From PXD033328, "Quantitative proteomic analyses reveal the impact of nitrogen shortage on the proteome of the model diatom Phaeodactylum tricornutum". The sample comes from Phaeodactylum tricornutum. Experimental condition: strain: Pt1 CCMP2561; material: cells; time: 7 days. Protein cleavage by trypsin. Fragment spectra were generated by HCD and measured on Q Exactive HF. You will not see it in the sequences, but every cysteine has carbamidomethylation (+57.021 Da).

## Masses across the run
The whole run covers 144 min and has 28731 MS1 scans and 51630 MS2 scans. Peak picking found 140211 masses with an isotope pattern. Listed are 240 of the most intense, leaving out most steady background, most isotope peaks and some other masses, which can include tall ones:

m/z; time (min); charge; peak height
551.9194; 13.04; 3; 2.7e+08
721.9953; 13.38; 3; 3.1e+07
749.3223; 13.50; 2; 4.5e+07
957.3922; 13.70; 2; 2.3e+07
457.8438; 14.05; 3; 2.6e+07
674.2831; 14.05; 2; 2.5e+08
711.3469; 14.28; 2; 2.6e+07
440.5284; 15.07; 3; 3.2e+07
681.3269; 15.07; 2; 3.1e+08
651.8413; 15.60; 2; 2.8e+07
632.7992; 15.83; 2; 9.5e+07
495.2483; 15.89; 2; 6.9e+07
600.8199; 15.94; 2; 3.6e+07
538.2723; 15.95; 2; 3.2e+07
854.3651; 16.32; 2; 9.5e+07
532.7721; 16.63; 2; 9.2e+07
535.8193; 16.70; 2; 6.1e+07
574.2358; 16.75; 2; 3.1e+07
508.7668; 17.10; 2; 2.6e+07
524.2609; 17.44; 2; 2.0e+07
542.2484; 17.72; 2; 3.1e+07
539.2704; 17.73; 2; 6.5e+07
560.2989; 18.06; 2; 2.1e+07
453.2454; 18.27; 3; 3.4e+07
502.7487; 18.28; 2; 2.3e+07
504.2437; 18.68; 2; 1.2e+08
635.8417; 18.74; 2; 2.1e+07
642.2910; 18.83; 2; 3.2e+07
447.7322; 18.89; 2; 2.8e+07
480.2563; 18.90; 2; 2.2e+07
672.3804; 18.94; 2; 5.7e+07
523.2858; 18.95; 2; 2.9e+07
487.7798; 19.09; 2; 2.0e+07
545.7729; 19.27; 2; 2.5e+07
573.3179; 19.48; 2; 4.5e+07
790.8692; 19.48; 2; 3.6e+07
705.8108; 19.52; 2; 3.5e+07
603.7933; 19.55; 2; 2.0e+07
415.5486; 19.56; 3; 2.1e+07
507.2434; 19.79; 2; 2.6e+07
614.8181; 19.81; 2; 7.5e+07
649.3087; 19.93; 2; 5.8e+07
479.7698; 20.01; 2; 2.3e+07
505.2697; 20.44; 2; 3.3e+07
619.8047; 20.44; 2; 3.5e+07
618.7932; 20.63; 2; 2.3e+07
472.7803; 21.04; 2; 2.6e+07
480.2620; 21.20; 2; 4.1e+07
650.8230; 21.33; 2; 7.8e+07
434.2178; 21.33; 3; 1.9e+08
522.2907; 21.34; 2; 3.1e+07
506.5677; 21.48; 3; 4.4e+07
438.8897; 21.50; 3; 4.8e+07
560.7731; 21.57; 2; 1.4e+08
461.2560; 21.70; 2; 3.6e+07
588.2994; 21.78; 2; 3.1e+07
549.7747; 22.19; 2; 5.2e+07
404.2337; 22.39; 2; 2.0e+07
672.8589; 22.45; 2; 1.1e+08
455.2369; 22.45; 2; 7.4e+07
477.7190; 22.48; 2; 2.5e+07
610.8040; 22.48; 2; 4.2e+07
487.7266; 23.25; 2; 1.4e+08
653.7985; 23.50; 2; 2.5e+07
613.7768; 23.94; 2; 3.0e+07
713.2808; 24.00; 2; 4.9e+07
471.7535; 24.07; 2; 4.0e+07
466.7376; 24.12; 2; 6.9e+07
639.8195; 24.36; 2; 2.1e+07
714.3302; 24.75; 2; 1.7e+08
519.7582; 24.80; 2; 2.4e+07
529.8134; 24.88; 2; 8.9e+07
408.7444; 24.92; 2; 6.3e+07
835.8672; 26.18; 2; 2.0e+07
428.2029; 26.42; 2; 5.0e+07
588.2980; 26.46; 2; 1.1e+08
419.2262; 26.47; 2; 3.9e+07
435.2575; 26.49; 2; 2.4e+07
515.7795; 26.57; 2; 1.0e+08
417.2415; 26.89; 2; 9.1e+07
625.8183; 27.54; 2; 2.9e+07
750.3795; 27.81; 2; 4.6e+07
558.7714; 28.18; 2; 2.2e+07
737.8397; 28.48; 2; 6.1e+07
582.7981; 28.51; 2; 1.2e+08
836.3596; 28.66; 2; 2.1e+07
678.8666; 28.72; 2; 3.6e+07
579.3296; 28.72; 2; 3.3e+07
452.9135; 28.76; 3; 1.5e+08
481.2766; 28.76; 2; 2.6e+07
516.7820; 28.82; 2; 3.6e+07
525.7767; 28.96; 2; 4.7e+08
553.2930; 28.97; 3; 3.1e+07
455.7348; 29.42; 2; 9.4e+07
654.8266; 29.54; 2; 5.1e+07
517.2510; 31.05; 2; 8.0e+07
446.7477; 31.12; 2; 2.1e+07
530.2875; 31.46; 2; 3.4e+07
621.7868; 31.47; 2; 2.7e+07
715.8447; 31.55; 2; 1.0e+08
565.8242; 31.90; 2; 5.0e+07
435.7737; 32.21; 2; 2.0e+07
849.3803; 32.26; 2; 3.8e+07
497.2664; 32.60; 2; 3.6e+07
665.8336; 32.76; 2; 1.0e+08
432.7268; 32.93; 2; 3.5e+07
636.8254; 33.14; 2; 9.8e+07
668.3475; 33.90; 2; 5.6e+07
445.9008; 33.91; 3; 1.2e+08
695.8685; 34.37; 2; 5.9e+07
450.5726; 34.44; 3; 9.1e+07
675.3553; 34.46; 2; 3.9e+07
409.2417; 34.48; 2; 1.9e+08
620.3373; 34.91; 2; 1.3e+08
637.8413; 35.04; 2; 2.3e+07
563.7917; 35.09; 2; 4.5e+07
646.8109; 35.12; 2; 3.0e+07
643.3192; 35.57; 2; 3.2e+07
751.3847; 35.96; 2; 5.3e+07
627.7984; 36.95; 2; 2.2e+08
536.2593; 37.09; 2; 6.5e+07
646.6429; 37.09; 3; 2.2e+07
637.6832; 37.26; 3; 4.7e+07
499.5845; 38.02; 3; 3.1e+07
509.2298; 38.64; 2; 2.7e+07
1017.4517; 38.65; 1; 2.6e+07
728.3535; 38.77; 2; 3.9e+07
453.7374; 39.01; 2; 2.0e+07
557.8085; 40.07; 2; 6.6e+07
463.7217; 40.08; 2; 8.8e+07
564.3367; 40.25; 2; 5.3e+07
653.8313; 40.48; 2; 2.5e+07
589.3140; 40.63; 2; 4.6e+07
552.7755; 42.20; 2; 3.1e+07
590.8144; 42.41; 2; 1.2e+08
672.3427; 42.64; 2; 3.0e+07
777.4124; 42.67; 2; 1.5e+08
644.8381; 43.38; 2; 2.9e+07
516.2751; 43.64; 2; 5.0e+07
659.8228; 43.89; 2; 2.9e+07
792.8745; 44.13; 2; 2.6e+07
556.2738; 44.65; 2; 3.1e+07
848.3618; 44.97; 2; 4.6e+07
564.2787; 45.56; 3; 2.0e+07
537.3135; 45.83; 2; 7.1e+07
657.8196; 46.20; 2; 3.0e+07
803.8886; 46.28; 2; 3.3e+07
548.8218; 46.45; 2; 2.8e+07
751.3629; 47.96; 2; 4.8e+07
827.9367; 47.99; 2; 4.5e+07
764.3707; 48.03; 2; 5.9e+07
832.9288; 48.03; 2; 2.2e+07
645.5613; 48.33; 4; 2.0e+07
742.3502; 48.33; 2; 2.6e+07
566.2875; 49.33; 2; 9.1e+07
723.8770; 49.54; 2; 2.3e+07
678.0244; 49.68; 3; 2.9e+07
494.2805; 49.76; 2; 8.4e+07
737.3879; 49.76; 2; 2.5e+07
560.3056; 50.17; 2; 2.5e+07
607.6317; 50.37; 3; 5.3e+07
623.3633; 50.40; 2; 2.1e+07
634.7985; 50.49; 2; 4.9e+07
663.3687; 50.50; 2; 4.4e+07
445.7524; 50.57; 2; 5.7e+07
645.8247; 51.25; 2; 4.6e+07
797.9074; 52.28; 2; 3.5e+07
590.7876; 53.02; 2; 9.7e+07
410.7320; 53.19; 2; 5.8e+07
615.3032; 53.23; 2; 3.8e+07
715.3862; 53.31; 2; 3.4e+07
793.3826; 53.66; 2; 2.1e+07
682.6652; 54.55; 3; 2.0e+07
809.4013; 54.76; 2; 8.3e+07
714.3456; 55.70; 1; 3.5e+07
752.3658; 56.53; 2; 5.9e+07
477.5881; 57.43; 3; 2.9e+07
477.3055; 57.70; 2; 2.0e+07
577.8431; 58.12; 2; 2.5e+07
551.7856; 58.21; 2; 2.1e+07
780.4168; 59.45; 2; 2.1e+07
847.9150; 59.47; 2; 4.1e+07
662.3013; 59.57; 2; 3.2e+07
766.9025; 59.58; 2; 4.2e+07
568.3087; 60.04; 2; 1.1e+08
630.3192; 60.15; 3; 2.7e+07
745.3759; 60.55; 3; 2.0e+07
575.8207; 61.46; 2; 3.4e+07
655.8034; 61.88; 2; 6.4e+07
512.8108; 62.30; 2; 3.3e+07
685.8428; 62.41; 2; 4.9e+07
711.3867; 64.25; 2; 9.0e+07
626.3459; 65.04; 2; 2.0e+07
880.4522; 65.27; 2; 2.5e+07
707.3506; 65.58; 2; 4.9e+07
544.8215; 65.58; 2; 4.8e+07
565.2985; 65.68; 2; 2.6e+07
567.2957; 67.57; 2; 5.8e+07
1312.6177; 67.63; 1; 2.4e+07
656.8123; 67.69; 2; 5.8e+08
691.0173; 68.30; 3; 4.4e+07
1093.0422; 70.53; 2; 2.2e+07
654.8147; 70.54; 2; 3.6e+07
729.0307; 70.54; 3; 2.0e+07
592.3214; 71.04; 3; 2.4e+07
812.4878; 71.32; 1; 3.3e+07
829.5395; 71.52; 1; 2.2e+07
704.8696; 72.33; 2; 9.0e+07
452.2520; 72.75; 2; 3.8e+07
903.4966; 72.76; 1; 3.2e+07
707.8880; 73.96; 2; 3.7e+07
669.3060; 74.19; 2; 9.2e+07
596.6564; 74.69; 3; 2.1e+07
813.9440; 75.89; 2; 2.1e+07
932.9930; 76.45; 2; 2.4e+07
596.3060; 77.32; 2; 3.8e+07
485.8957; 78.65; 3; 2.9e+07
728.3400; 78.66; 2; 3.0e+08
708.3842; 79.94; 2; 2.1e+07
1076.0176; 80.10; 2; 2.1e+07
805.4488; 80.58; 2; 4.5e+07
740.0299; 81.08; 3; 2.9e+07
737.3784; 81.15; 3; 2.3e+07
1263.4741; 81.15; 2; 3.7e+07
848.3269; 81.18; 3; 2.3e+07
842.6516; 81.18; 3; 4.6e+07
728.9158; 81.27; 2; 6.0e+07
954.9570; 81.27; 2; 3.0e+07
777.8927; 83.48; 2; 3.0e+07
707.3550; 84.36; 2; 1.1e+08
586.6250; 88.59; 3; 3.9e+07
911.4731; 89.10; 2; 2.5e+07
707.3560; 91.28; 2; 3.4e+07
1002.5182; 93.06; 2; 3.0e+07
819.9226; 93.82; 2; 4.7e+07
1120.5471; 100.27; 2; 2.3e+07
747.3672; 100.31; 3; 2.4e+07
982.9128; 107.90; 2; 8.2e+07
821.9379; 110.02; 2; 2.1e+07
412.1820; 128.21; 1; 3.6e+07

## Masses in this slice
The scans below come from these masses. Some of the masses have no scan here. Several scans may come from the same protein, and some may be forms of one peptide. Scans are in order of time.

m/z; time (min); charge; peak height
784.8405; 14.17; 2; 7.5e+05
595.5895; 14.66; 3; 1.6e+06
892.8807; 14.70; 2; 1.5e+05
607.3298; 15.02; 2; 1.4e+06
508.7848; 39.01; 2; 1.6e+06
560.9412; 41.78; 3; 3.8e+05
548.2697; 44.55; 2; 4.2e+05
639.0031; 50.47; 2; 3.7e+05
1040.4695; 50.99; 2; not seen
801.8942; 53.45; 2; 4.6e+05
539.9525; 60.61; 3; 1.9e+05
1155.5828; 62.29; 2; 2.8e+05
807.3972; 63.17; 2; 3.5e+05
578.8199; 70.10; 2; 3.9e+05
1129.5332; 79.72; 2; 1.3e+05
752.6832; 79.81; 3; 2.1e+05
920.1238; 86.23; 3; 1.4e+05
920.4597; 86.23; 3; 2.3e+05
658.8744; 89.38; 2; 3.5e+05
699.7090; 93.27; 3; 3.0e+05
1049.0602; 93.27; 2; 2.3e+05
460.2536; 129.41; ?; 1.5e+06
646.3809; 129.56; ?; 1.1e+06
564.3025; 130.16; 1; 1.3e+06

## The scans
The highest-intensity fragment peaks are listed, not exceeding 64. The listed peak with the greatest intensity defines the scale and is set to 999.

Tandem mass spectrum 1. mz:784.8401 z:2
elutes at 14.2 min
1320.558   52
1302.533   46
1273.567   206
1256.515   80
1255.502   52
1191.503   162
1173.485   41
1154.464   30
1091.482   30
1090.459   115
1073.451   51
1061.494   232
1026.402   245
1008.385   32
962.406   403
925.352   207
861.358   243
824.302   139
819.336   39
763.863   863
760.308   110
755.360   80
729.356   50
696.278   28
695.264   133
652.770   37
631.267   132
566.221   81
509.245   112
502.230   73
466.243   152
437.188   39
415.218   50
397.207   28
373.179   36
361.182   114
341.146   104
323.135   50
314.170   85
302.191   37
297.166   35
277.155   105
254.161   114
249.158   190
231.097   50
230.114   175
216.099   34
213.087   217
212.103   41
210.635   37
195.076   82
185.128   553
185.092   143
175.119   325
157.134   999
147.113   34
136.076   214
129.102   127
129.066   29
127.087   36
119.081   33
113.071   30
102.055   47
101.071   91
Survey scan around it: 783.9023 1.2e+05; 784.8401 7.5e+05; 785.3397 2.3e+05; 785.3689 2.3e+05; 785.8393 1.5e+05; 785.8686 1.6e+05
Assignments: 175.119: y(1) +R; 566.221: y(4) +EM(ox)D; 695.264: y(5) +E; 824.302: y(6) +E; 925.352: y(7) +T; 1026.402: y(8) +T; 1154.464: y(9) +Q; 1255.502: y(10) +T; 185.128: b(2) +AI; 314.170: b(3) +E; 415.218: b(4) +T; 373.179: y(3)-CH4SO; 631.267: y(5)-CH4SO; 760.308: y(6)-CH4SO; 861.358: y(7)-CH4SO; 962.406: y(8)-CH4SO; 1008.385: y(8)-H2O; 1090.459: y(9)-CH4SO; 1191.503: y(10)-CH4SO; 1320.558: y(11)-CH4SO; 397.207: b(4)-H2O; 157.134: a(2); 101.071: Imm-Q; 102.055: Imm-E
Shortlist:
  AIETQTTEEEM(ox)DR (very strong, 99%)

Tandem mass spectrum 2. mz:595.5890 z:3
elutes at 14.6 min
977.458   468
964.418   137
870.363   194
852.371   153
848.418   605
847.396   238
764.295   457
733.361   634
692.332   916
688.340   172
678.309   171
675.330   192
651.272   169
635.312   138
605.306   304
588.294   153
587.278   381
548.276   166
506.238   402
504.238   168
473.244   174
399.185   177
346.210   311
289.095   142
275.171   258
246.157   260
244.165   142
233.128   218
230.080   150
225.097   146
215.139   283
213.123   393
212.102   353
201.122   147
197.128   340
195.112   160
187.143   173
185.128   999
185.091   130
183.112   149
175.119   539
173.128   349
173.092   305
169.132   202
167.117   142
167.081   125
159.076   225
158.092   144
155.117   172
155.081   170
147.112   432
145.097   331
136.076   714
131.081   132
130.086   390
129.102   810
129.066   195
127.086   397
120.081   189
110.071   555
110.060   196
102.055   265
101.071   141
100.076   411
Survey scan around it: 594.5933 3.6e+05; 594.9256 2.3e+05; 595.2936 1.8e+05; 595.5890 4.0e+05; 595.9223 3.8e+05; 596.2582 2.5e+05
Assignments: 147.112: y(1) +K; 275.171: y(3) +GA; 346.210: y(4) +A; 506.238: y(5) +C; 605.306: y(6) +V; 173.092: b(2) +AT; 870.363: b(9); 129.102: y(1)-H2O; 130.086: y(1)-NH3; 201.122: y(2)-NH3; 688.340: y(7)-CH4SO; 155.081: b(2)-H2O; 145.097: a(2); 289.095: internal CAG; 102.055: Imm-E; 110.071: Imm-H; 136.076: Imm-Y
Shortlist:
  ATTGDHSAEYM(ox)VCAGAK (strong, 90%)

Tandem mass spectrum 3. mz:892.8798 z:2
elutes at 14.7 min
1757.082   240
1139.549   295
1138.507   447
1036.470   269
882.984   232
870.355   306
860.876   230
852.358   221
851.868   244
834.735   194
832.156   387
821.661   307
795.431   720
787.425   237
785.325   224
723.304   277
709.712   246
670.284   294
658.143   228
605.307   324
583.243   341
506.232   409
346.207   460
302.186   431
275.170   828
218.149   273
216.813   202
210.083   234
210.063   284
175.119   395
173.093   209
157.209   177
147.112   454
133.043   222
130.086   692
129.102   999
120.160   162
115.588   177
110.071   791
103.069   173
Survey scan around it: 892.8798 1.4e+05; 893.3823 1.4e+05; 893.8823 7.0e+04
The same neutral mass as scan 2, at another charge and at about the same time. Shared peaks include that scan's b(2), b(9), y(1), y(3), y(4), y(5) and y(6).
Assignments: 147.112: y(1) +K; 218.149: y(2) +A; 275.170: y(3) +G; 346.207: y(4) +A; 506.232: y(5) +C; 605.307: y(6) +V; 173.093: b(2) +AT; 583.243: b(6); 670.284: b(7) +S; 870.355: b(9) +AE; 129.102: y(1)-H2O; 130.086: y(1)-NH3; 723.304: b(8)-H2O; 852.358: b(9)-H2O; 860.876: parent-CH4SO^2+; 110.071: Imm-H; 133.043: Imm-C(cam)
Shortlist:
  ATTGDHSAEYM(ox)VCAGAK (very strong, 99%)

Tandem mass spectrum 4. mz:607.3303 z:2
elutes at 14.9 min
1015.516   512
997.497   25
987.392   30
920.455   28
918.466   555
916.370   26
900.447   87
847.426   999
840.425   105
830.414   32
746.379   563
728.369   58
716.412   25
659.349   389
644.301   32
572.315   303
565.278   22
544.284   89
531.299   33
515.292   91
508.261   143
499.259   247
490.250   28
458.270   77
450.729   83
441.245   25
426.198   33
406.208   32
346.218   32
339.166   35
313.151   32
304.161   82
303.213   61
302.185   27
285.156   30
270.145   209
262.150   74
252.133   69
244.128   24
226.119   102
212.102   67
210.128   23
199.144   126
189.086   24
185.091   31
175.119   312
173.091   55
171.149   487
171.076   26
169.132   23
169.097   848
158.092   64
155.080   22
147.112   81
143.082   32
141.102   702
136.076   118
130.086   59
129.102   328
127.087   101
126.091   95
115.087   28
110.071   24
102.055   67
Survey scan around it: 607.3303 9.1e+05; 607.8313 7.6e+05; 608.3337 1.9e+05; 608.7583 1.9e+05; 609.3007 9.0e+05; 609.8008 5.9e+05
Assignments: 175.119: y(1) +R; 262.150: y(2) +S; 458.270: y(4) +PV; 515.292: y(5) +G; 572.315: y(6) +G; 659.349: y(7) +S; 746.379: y(8) +S; 847.426: y(9) +T; 918.466: y(10) +A; 1015.516: y(11) +P; 508.261: y(11)^2+; 199.144: b(2) +VV; 158.092: y(1)-NH3; 441.245: y(4)-NH3; 728.369: y(8)-H2O; 900.447: y(10)-H2O; 450.729: y(10)-H2O^2+; 997.497: y(11)-H2O; 499.259: y(11)-H2O^2+; 171.149: a(2); 127.087: internal GP-CO; 141.102: internal PA-CO; 155.080: internal GP; 169.097: internal PA; 171.076: internal TS-H2O; 173.091: internal AT; 189.086: internal TS; 212.102: internal GGP; 252.133: internal PAT-H2O; 270.145: internal PAT
Shortlist:
  VVPATSSGGPVSR (very strong, 99%)

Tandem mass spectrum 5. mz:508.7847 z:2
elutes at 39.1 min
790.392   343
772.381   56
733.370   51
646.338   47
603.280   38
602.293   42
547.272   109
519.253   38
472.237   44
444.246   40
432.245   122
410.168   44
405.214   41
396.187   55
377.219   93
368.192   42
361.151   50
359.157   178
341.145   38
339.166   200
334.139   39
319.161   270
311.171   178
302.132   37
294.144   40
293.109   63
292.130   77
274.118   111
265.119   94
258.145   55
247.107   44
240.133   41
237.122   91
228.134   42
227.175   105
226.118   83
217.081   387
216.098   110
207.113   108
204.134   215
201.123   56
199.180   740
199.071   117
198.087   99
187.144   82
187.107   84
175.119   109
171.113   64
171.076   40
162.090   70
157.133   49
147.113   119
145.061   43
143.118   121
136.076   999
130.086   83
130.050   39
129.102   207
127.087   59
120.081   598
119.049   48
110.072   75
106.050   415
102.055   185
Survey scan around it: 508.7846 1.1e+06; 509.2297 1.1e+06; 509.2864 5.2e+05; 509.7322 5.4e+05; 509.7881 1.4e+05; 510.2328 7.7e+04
Assignments: 147.113: y(1) +K; 204.134: y(2) +G; 319.161: y(3) +D; 432.245: y(4) +I; 547.272: y(5) +D; 646.338: y(6) +V; 733.370: y(7) +S; 790.392: y(8) +G; 227.175: b(2) +LI; 129.102: y(1)-H2O; 130.086: y(1)-NH3; 187.107: y(2)-NH3; 302.132: y(3)-NH3; 772.381: y(8)-H2O; 199.180: a(2); 240.133: internal IGS-H2O; 258.145: internal IGS; 359.157: internal GSVD
Shortlist:
  LIGSVDIDGK (very strong, 99%)

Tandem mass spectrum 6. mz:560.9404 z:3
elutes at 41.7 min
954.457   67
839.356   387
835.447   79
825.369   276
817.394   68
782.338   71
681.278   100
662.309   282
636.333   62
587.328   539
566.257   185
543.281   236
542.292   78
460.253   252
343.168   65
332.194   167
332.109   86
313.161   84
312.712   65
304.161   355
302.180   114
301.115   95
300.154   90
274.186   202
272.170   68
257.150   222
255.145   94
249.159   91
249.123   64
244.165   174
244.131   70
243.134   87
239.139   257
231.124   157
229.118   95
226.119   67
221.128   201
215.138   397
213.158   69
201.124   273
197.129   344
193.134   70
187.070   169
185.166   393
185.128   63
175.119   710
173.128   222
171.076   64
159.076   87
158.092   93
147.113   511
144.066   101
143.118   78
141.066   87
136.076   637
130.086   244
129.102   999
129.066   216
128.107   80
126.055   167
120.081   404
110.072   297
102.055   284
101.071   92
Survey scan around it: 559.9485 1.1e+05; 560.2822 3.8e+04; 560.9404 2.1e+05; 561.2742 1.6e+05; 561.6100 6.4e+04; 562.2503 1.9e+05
Assignments: 175.119: y(1) +R; 274.186: y(2) +V; 460.253: y(4) +GE; 662.309: y(6) +SD; 825.369: y(7) +Y; 243.134: b(2) +EI; 542.292: b(5) +ADI; 158.092: y(1)-NH3; 102.055: a(1); 215.138: a(2); 300.154: internal IAD; 136.076: Imm-Y
Shortlist:
  EIADIADKYSDGEVR (very strong, 99%)

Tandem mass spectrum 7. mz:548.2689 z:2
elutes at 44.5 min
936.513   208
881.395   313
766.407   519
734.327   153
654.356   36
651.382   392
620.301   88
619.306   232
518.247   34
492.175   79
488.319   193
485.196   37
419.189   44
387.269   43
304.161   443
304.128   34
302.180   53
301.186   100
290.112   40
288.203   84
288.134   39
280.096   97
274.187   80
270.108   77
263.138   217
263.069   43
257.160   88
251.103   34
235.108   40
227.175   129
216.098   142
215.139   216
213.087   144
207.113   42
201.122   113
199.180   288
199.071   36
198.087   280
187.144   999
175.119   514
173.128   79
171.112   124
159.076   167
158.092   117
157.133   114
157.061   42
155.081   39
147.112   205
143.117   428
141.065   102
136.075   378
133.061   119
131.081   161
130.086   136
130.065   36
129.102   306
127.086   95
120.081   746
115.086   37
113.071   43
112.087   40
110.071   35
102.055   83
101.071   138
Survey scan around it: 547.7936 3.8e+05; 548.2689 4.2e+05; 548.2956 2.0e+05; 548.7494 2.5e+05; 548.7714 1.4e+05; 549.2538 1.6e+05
Assignments: 175.119: y(1) +R; 304.161: y(2) +E; 419.189: y(3) +D; 518.247: y(4) +V; 619.306: y(5) +T; 734.327: y(6) +D; 881.395: y(7) +F; 215.139: b(2) +TL; 158.092: y(1)-NH3; 187.144: a(2); 102.055: Imm-E; 112.087: Imm-R-NH3; 120.081: Imm-F
Shortlist:
  TLFDTVDER (very strong, 99%)

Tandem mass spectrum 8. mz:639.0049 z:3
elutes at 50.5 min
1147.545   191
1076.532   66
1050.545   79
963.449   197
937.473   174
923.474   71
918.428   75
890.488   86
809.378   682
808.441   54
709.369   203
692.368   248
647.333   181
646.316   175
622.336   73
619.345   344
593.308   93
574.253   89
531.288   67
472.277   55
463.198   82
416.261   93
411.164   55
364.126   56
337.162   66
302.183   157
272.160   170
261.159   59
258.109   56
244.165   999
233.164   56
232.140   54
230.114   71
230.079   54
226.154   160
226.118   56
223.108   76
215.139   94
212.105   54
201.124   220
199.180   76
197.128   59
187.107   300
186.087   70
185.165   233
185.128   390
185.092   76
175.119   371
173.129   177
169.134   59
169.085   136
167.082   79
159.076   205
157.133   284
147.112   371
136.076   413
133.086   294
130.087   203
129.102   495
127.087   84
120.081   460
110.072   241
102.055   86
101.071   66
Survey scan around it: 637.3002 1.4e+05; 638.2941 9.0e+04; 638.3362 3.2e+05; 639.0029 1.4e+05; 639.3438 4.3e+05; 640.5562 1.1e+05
Assignments: 147.112: y(1) +K; 622.336: y(6); 709.369: y(7) +S; 808.441: y(8) +V; 923.474: y(9) +D; 593.308: b(5); 692.368: b(6) +V; 129.102: y(1)-H2O; 130.087: y(1)-NH3; 364.126: b(3)-NH3; 463.198: b(4)-NH3; 101.071: a(1); 110.072: Imm-H
Shortlist:
  QHDVLVLANDVSTSSTVK with an M+2 precursor (strong, 90%)

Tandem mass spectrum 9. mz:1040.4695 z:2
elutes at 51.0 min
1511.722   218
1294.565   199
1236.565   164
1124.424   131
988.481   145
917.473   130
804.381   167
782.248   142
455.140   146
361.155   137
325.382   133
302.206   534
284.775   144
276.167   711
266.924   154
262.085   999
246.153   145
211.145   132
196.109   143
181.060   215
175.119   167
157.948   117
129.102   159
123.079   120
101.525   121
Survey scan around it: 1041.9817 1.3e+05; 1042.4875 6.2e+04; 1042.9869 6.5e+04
Assignments: 175.119: y(1) +R; 276.167: y(2) +T; 1294.565: y(11); 262.085: b(2) +NM(ox); 361.155: b(3) +V
Shortlist:
  NM(ox)VGSPLAGIDDQEM(ox)VDTR (strong, 90%)

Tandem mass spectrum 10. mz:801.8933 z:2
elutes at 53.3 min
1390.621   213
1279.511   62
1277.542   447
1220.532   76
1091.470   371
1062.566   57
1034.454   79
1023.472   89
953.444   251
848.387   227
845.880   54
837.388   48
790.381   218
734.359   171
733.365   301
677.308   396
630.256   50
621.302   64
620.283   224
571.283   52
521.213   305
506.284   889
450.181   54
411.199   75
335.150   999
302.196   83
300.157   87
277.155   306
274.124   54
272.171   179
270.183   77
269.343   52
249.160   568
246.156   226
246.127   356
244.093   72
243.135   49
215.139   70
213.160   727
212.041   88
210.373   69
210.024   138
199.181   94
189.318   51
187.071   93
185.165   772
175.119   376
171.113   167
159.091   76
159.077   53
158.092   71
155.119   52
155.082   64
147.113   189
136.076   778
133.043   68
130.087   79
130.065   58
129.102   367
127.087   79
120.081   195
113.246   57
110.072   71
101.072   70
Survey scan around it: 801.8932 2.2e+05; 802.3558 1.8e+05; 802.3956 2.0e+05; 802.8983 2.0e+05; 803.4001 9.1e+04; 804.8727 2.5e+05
Assignments: 175.119: y(1) +R; 335.150: y(2) +C; 450.181: y(3) +D; 521.213: y(4) +A; 620.283: y(5) +V; 733.365: y(6) +L; 848.387: y(7) +D; 1034.454: y(9) +GE; 1091.470: y(10) +G; 1220.532: y(11) +E; 1277.542: y(12) +G; 1390.621: y(13) +I; 213.160: b(2) +IV; 158.092: y(1)-NH3; 185.165: a(2); 159.077: internal GE-CO; 171.113: internal IG; 187.071: internal GE; 244.093: internal GEG; 270.183: internal VIG; 300.157: internal IGE; 133.043: Imm-C(cam)
Shortlist:
  IVIGEGGEDLVADCR (very strong, 99%)

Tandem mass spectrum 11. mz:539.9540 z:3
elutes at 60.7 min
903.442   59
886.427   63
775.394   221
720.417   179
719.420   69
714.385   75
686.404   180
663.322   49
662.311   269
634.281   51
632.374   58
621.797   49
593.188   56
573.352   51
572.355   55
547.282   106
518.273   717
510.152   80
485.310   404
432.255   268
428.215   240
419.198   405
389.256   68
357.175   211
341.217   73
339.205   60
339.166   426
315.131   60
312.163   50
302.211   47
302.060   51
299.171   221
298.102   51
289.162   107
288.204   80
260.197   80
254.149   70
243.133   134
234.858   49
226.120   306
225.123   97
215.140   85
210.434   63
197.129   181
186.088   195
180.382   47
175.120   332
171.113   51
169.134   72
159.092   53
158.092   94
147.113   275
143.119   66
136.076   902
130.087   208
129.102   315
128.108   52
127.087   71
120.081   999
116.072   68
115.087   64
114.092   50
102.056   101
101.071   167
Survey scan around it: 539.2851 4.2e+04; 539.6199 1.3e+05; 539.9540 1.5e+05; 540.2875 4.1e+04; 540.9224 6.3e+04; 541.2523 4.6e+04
Assignments: 175.120: y(1) +R; 432.255: y(4) +VAS; 547.282: y(5) +D; 662.311: y(6) +D; 775.394: y(7) +I; 903.442: y(8) +Q; 419.198: b(3) +RFD; 518.273: b(4) +V; 714.385: b(6) +PV; 158.092: y(1)-NH3; 886.427: y(8)-NH3; 341.217: internal VQI; 357.175: internal QID; 101.071: Imm-Q; 120.081: Imm-F
Shortlist:
  RFDVPVQIDDVASR with an M+1 precursor (very strong, 99%)

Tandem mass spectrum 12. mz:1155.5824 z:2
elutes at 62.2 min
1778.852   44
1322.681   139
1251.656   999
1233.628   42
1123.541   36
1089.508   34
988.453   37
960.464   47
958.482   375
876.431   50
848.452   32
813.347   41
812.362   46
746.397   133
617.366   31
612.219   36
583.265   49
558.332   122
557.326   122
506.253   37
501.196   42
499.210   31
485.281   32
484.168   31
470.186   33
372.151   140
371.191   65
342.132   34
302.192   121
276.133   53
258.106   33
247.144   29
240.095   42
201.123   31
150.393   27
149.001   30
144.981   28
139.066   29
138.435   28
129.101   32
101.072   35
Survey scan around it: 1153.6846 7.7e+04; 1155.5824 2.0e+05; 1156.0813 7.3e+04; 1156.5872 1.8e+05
Assignments: no assignments
Shortlist: none found

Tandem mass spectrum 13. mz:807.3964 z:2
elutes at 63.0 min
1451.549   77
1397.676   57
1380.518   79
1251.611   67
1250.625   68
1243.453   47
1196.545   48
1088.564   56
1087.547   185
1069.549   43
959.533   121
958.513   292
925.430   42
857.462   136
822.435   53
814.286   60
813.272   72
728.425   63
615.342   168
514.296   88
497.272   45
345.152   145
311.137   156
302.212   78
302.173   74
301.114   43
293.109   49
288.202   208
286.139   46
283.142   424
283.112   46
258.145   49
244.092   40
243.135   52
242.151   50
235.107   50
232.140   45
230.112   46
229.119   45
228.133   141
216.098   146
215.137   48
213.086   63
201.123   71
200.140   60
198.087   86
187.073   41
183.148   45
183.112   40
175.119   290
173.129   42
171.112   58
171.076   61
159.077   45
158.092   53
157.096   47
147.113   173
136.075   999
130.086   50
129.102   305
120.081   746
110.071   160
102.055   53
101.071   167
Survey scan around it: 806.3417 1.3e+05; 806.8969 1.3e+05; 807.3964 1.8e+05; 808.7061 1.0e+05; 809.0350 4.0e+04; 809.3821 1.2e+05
Assignments: 175.119: y(1) +R; 288.202: y(2) +I; 514.296: y(4) +PE; 615.342: y(5) +T; 728.425: y(6) +I; 857.462: y(7) +E; 958.513: y(8) +T; 1087.547: y(9) +E; 1250.625: y(10) +Y; 1397.676: y(11) +F; 216.098: b(2) +QS; 1196.545: b(10); 158.092: y(1)-NH3; 497.272: y(4)-NH3; 1069.549: y(9)-H2O; 198.087: b(2)-H2O; 345.152: b(3)-H2O; 101.071: a(1); 215.137: internal IT; 235.107: internal SF; 243.135: internal EI; 283.142: internal FY-CO; 293.109: internal YE; 311.137: internal FY; 102.055: Imm-E; 120.081: Imm-F; 136.075: Imm-Y
Shortlist:
  QSFYETEITPEIR with an M+1 precursor (very strong, 99%)

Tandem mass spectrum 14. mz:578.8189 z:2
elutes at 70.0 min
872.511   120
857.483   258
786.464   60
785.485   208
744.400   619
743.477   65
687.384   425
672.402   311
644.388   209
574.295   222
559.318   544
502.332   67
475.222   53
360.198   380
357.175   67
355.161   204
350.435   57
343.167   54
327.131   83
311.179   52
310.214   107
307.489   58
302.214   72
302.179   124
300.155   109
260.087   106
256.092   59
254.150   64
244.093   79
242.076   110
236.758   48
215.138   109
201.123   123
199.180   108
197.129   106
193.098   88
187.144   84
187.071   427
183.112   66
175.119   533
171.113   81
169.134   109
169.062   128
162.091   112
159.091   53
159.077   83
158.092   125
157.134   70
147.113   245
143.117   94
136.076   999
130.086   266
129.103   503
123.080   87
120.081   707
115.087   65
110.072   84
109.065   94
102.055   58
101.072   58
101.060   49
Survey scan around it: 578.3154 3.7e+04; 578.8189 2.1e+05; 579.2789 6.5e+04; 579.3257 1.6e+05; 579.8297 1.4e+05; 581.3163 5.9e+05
Assignments: 175.119: y(1) +R; 360.198: y(3) +QG; 475.222: y(4) +D; 574.295: y(5) +V; 687.384: y(6) +L; 744.400: y(7) +G; 857.483: y(8) +L; 187.071: b(2) +EG; 300.155: b(3) +I; 158.092: y(1)-NH3; 169.062: b(2)-H2O; 102.055: a(1); 159.077: a(2); 101.072: Imm-Q
Shortlist:
  EGILGLVDQGR (very strong, 99%)

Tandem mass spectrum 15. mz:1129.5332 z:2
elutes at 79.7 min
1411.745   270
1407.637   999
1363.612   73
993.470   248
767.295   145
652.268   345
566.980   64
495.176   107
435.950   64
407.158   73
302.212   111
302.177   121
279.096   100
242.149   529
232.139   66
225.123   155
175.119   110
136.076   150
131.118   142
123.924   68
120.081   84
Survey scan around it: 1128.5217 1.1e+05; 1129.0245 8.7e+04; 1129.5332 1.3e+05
Assignments: 175.119: y(1) +R; 652.268: y(5); 767.295: y(6) +D; 993.470: y(8) +LL; 1407.637: y(12); 242.149: b(2) +LQ; 225.123: b(2)-NH3; 279.096: internal YD; 136.076: Imm-Y
Shortlist:
  LQYDTDLPTTDLLDCETSR with an M+2 precursor (strong, 90%)

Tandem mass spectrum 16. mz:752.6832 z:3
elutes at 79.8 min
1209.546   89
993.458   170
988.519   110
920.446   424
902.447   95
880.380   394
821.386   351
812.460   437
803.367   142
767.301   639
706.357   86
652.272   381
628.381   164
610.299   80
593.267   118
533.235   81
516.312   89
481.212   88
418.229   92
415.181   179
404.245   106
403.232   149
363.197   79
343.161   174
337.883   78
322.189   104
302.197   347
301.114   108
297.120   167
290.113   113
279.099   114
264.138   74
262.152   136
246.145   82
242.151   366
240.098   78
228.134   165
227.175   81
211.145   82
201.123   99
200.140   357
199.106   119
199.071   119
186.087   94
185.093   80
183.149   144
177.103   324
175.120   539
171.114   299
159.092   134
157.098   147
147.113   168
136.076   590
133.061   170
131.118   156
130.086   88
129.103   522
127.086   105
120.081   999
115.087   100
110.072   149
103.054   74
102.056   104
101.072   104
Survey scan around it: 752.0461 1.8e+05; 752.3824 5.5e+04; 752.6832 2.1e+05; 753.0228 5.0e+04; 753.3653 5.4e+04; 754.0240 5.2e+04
Assignments: 175.120: y(1) +R; 262.152: y(2) +S; 363.197: y(3) +T; 652.272: y(5) +CE; 767.301: y(6) +D; 880.380: y(7) +L; 993.458: y(8) +L; 1209.546: y(10) +TD; 242.151: b(2) +LQ; 415.181: internal PTTD; 101.072: Imm-Q; 102.056: Imm-E; 136.076: Imm-Y
Shortlist:
  LQYDTDLPTTDLLDCETSR (very strong, 99%)

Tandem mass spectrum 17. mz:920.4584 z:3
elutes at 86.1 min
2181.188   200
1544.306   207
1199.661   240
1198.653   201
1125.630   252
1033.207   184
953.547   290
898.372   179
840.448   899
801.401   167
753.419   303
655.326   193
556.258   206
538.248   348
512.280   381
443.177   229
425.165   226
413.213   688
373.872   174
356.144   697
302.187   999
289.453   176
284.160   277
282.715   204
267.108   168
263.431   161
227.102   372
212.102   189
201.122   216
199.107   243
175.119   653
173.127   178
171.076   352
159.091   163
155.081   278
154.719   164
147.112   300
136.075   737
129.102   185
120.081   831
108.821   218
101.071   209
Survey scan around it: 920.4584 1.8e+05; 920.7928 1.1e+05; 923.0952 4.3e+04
Assignments: 147.112: y(1) +K; 413.213: y(3) +HE; 512.280: y(4) +V; 753.419: y(7) +AGI; 840.448: y(8) +S; 953.547: y(9) +L; 1125.630: y(11) +TA; 129.102: y(1)-H2O; 171.076: b(2)-H2O; 284.160: b(3)-H2O; 356.144: internal PEE; 443.177: internal PEES; 556.258: internal PEESI; 655.326: internal PEESIV
Shortlist:
  STIPEESIVSSTDDTATALSAGIVHEK with an M+1 precursor (strong, 90%)

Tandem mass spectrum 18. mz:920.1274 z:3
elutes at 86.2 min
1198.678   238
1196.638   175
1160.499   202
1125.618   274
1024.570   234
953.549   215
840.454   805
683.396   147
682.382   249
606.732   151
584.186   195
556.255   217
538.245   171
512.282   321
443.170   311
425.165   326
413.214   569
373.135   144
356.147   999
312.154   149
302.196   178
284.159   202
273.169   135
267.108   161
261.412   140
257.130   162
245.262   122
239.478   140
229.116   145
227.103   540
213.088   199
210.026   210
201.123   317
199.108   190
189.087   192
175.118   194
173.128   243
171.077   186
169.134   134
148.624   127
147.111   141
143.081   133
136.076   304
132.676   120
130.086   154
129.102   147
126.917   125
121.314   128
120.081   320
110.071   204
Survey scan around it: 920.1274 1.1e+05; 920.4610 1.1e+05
Assignments: 147.111: y(1) +K; 413.214: y(3) +HE; 512.282: y(4) +V; 682.382: y(6) +GI; 840.454: y(8) +SA; 953.549: y(9) +L; 1024.570: y(10) +A; 1125.618: y(11) +T; 189.087: b(2) +ST; 129.102: y(1)-H2O; 130.086: y(1)-NH3; 171.077: b(2)-H2O; 284.159: b(3)-H2O; 556.255: internal PEESI; 110.071: Imm-H
Shortlist:
  STIPEESIVSSTDDTATALSAGIVHEK (strong, 90%)

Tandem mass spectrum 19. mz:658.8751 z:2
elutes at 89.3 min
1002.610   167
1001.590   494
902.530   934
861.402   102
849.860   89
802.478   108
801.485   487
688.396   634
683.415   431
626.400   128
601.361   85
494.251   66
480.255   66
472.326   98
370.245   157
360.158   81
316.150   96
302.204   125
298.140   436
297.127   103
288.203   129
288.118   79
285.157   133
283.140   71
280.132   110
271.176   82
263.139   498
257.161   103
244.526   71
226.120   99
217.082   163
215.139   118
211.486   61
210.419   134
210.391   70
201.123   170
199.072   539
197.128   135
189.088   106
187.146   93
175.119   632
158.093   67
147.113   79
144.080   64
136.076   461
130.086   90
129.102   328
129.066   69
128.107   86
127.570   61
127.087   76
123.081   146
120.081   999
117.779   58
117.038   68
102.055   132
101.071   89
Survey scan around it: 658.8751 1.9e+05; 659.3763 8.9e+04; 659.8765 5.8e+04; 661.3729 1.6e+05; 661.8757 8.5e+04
Assignments: 175.119: y(1) +R; 288.203: y(2) +L; 472.326: y(4) +AI; 601.361: y(5) +E; 688.396: y(6) +S; 801.485: y(7) +L; 902.530: y(8) +T; 1001.590: y(9) +V; 217.082: b(2) +ES; 316.150: b(3) +V; 158.093: y(1)-NH3; 271.176: y(2)-NH3; 199.072: b(2)-H2O; 298.140: b(3)-H2O; 102.055: a(1); 189.088: a(2); 187.146: internal TL-CO; 197.128: internal TL-H2O; 201.123: internal VT; 215.139: internal TL; 288.118: internal SEA
Shortlist:
  ESVVTLSEAILR (very strong, 99%)

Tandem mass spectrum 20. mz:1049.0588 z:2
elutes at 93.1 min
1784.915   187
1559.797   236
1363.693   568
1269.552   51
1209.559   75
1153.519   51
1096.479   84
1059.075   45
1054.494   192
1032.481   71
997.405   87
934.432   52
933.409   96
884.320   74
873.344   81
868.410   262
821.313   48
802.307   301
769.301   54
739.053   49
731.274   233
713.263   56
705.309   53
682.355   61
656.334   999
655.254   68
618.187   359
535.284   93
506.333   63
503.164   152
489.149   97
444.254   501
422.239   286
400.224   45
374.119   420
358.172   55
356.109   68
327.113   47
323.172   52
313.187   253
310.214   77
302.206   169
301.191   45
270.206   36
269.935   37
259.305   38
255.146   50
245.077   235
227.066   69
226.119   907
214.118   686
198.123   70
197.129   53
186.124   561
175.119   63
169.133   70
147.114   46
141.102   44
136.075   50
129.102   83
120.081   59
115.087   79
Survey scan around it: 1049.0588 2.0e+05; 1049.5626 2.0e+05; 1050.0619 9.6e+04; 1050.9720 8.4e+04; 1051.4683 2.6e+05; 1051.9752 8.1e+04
Assignments: 175.119: y(1) +R; 444.254: y(4) +TAP; 656.334: y(6) +PD; 868.410: y(8) +PD; 1054.494: y(9) +W; 1363.693: y(12) +PLV; 682.355: y(12)^2+; 1559.797: y(14) +PV; 1784.915: y(16) +PQ; 214.118: b(2) +NV; 313.187: b(3) +V; 255.146: y(2)-NH3; 186.124: a(2); 169.133: internal VP-CO; 197.129: internal VP; 198.123: internal PQ-CO; 226.119: internal PQ; 310.214: internal VPL; 323.172: internal PQP; 422.239: internal VPQP; 506.333: internal PVPLV
Shortlist:
  NVVPQPVPLVWPDPDTAPR (very strong, 99%)

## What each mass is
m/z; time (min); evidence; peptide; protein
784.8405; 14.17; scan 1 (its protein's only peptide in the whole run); AIETQTTEEEM(ox)DR; Uncharacterized protein (B7G2V7) (rests on one peptide)
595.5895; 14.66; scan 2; ATTGDHSAEYM(ox)VCAGAK; Pirin N-terminal domain-containing protein (A0A8J9S529)
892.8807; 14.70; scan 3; ATTGDHSAEYM(ox)VCAGAK; Pirin N-terminal domain-containing protein (A0A8J9S529)
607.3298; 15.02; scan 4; VVPATSSGGPVSR; Pirin N-terminal domain-containing protein (A0A8J9S529)
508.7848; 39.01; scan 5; LIGSVDIDGK; Pirin N-terminal domain-containing protein (A0A8J9S529)
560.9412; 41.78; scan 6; EIADIADKYSDGEVR; Ferredoxin--nitrite reductase, chloroplastic (B7G0L4)
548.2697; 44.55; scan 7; TLFDTVDER; Ferredoxin--nitrite reductase, chloroplastic (B7G0L4)
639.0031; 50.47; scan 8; QHDVLVLANDVSTSSTVK with an M+2 precursor; Pirin N-terminal domain-containing protein (A0A8J9S529)
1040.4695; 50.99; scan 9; NM(ox)VGSPLAGIDDQEM(ox)VDTR; Ferredoxin--nitrite reductase, chloroplastic (B7G0L4)
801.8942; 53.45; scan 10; IVIGEGGEDLVADCR; Beta-carotene isomerase D27-like C-terminal domain-containing protein (A0A8J9X1X3)
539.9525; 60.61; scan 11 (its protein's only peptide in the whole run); RFDVPVQIDDVASR with an M+1 precursor; RCC1-like domain-containing protein (A0A8J9T5N1) (rests on one peptide)
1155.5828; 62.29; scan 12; unknown; -
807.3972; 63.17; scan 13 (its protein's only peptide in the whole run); QSFYETEITPEIR with an M+1 precursor; Uncharacterized protein (B7G2V7) (rests on one peptide)
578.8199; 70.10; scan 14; EGILGLVDQGR; Beta-carotene isomerase D27-like C-terminal domain-containing protein (A0A8J9X1X3)
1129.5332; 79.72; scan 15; LQYDTDLPTTDLLDCETSR with an M+2 precursor; Pirin N-terminal domain-containing protein (A0A8J9S529)
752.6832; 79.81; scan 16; LQYDTDLPTTDLLDCETSR; Pirin N-terminal domain-containing protein (A0A8J9S529)
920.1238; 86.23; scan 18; STIPEESIVSSTDDTATALSAGIVHEK; Beta-carotene isomerase D27-like C-terminal domain-containing protein (A0A8J9X1X3)
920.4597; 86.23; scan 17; STIPEESIVSSTDDTATALSAGIVHEK with an M+1 precursor; Beta-carotene isomerase D27-like C-terminal domain-containing protein (A0A8J9X1X3)
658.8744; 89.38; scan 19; ESVVTLSEAILR; Ferredoxin--nitrite reductase, chloroplastic (B7G0L4)
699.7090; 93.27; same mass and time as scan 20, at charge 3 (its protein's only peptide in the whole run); NVVPQPVPLVWPDPDTAPR; RCC1-like domain-containing protein (A0A8J9T5N1) (rests on one peptide)
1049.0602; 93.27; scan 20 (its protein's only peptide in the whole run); NVVPQPVPLVWPDPDTAPR; RCC1-like domain-containing protein (A0A8J9T5N1) (rests on one peptide)
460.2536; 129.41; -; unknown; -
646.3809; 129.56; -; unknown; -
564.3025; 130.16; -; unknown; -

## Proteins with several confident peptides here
- Scans 1 and 13: 2 peptides of Uncharacterized protein (PHATRDRAFT_47215, B7G2V7). These scans cover residues 189-201 and 206-218 of its 530 residues.
- Scans 2, 3, 4, 5, 8, 15 and 16: 5 peptides of Pirin N-terminal domain-containing protein (PTTT1_LOCUS19185, A0A8J9S529). These scans cover residues 9-31, 143-161 and 230-264 of its 313 residues.
- Scans 6, 7, 9 and 19: 4 peptides of Ferredoxin--nitrite reductase, chloroplastic (PHATRDRAFT_27757, B7G0L4). These scans cover residues 61-69, 226-244, 337-348 and 439-453 of its 621 residues.
- Scans 10, 14, 17 and 18: 3 peptides of Beta-carotene isomerase D27-like C-terminal domain-containing protein (PTTT1_LOCUS10959, A0A8J9X1X3). These scans cover residues 56-82, 211-225 and 260-270 of its 451 residues.
- Scans 11 and 20: 2 peptides of RCC1-like domain-containing protein (PTTT1_LOCUS22783, A0A8J9T5N1). These scans cover residues 22-35 and 85-103 of its 394 residues.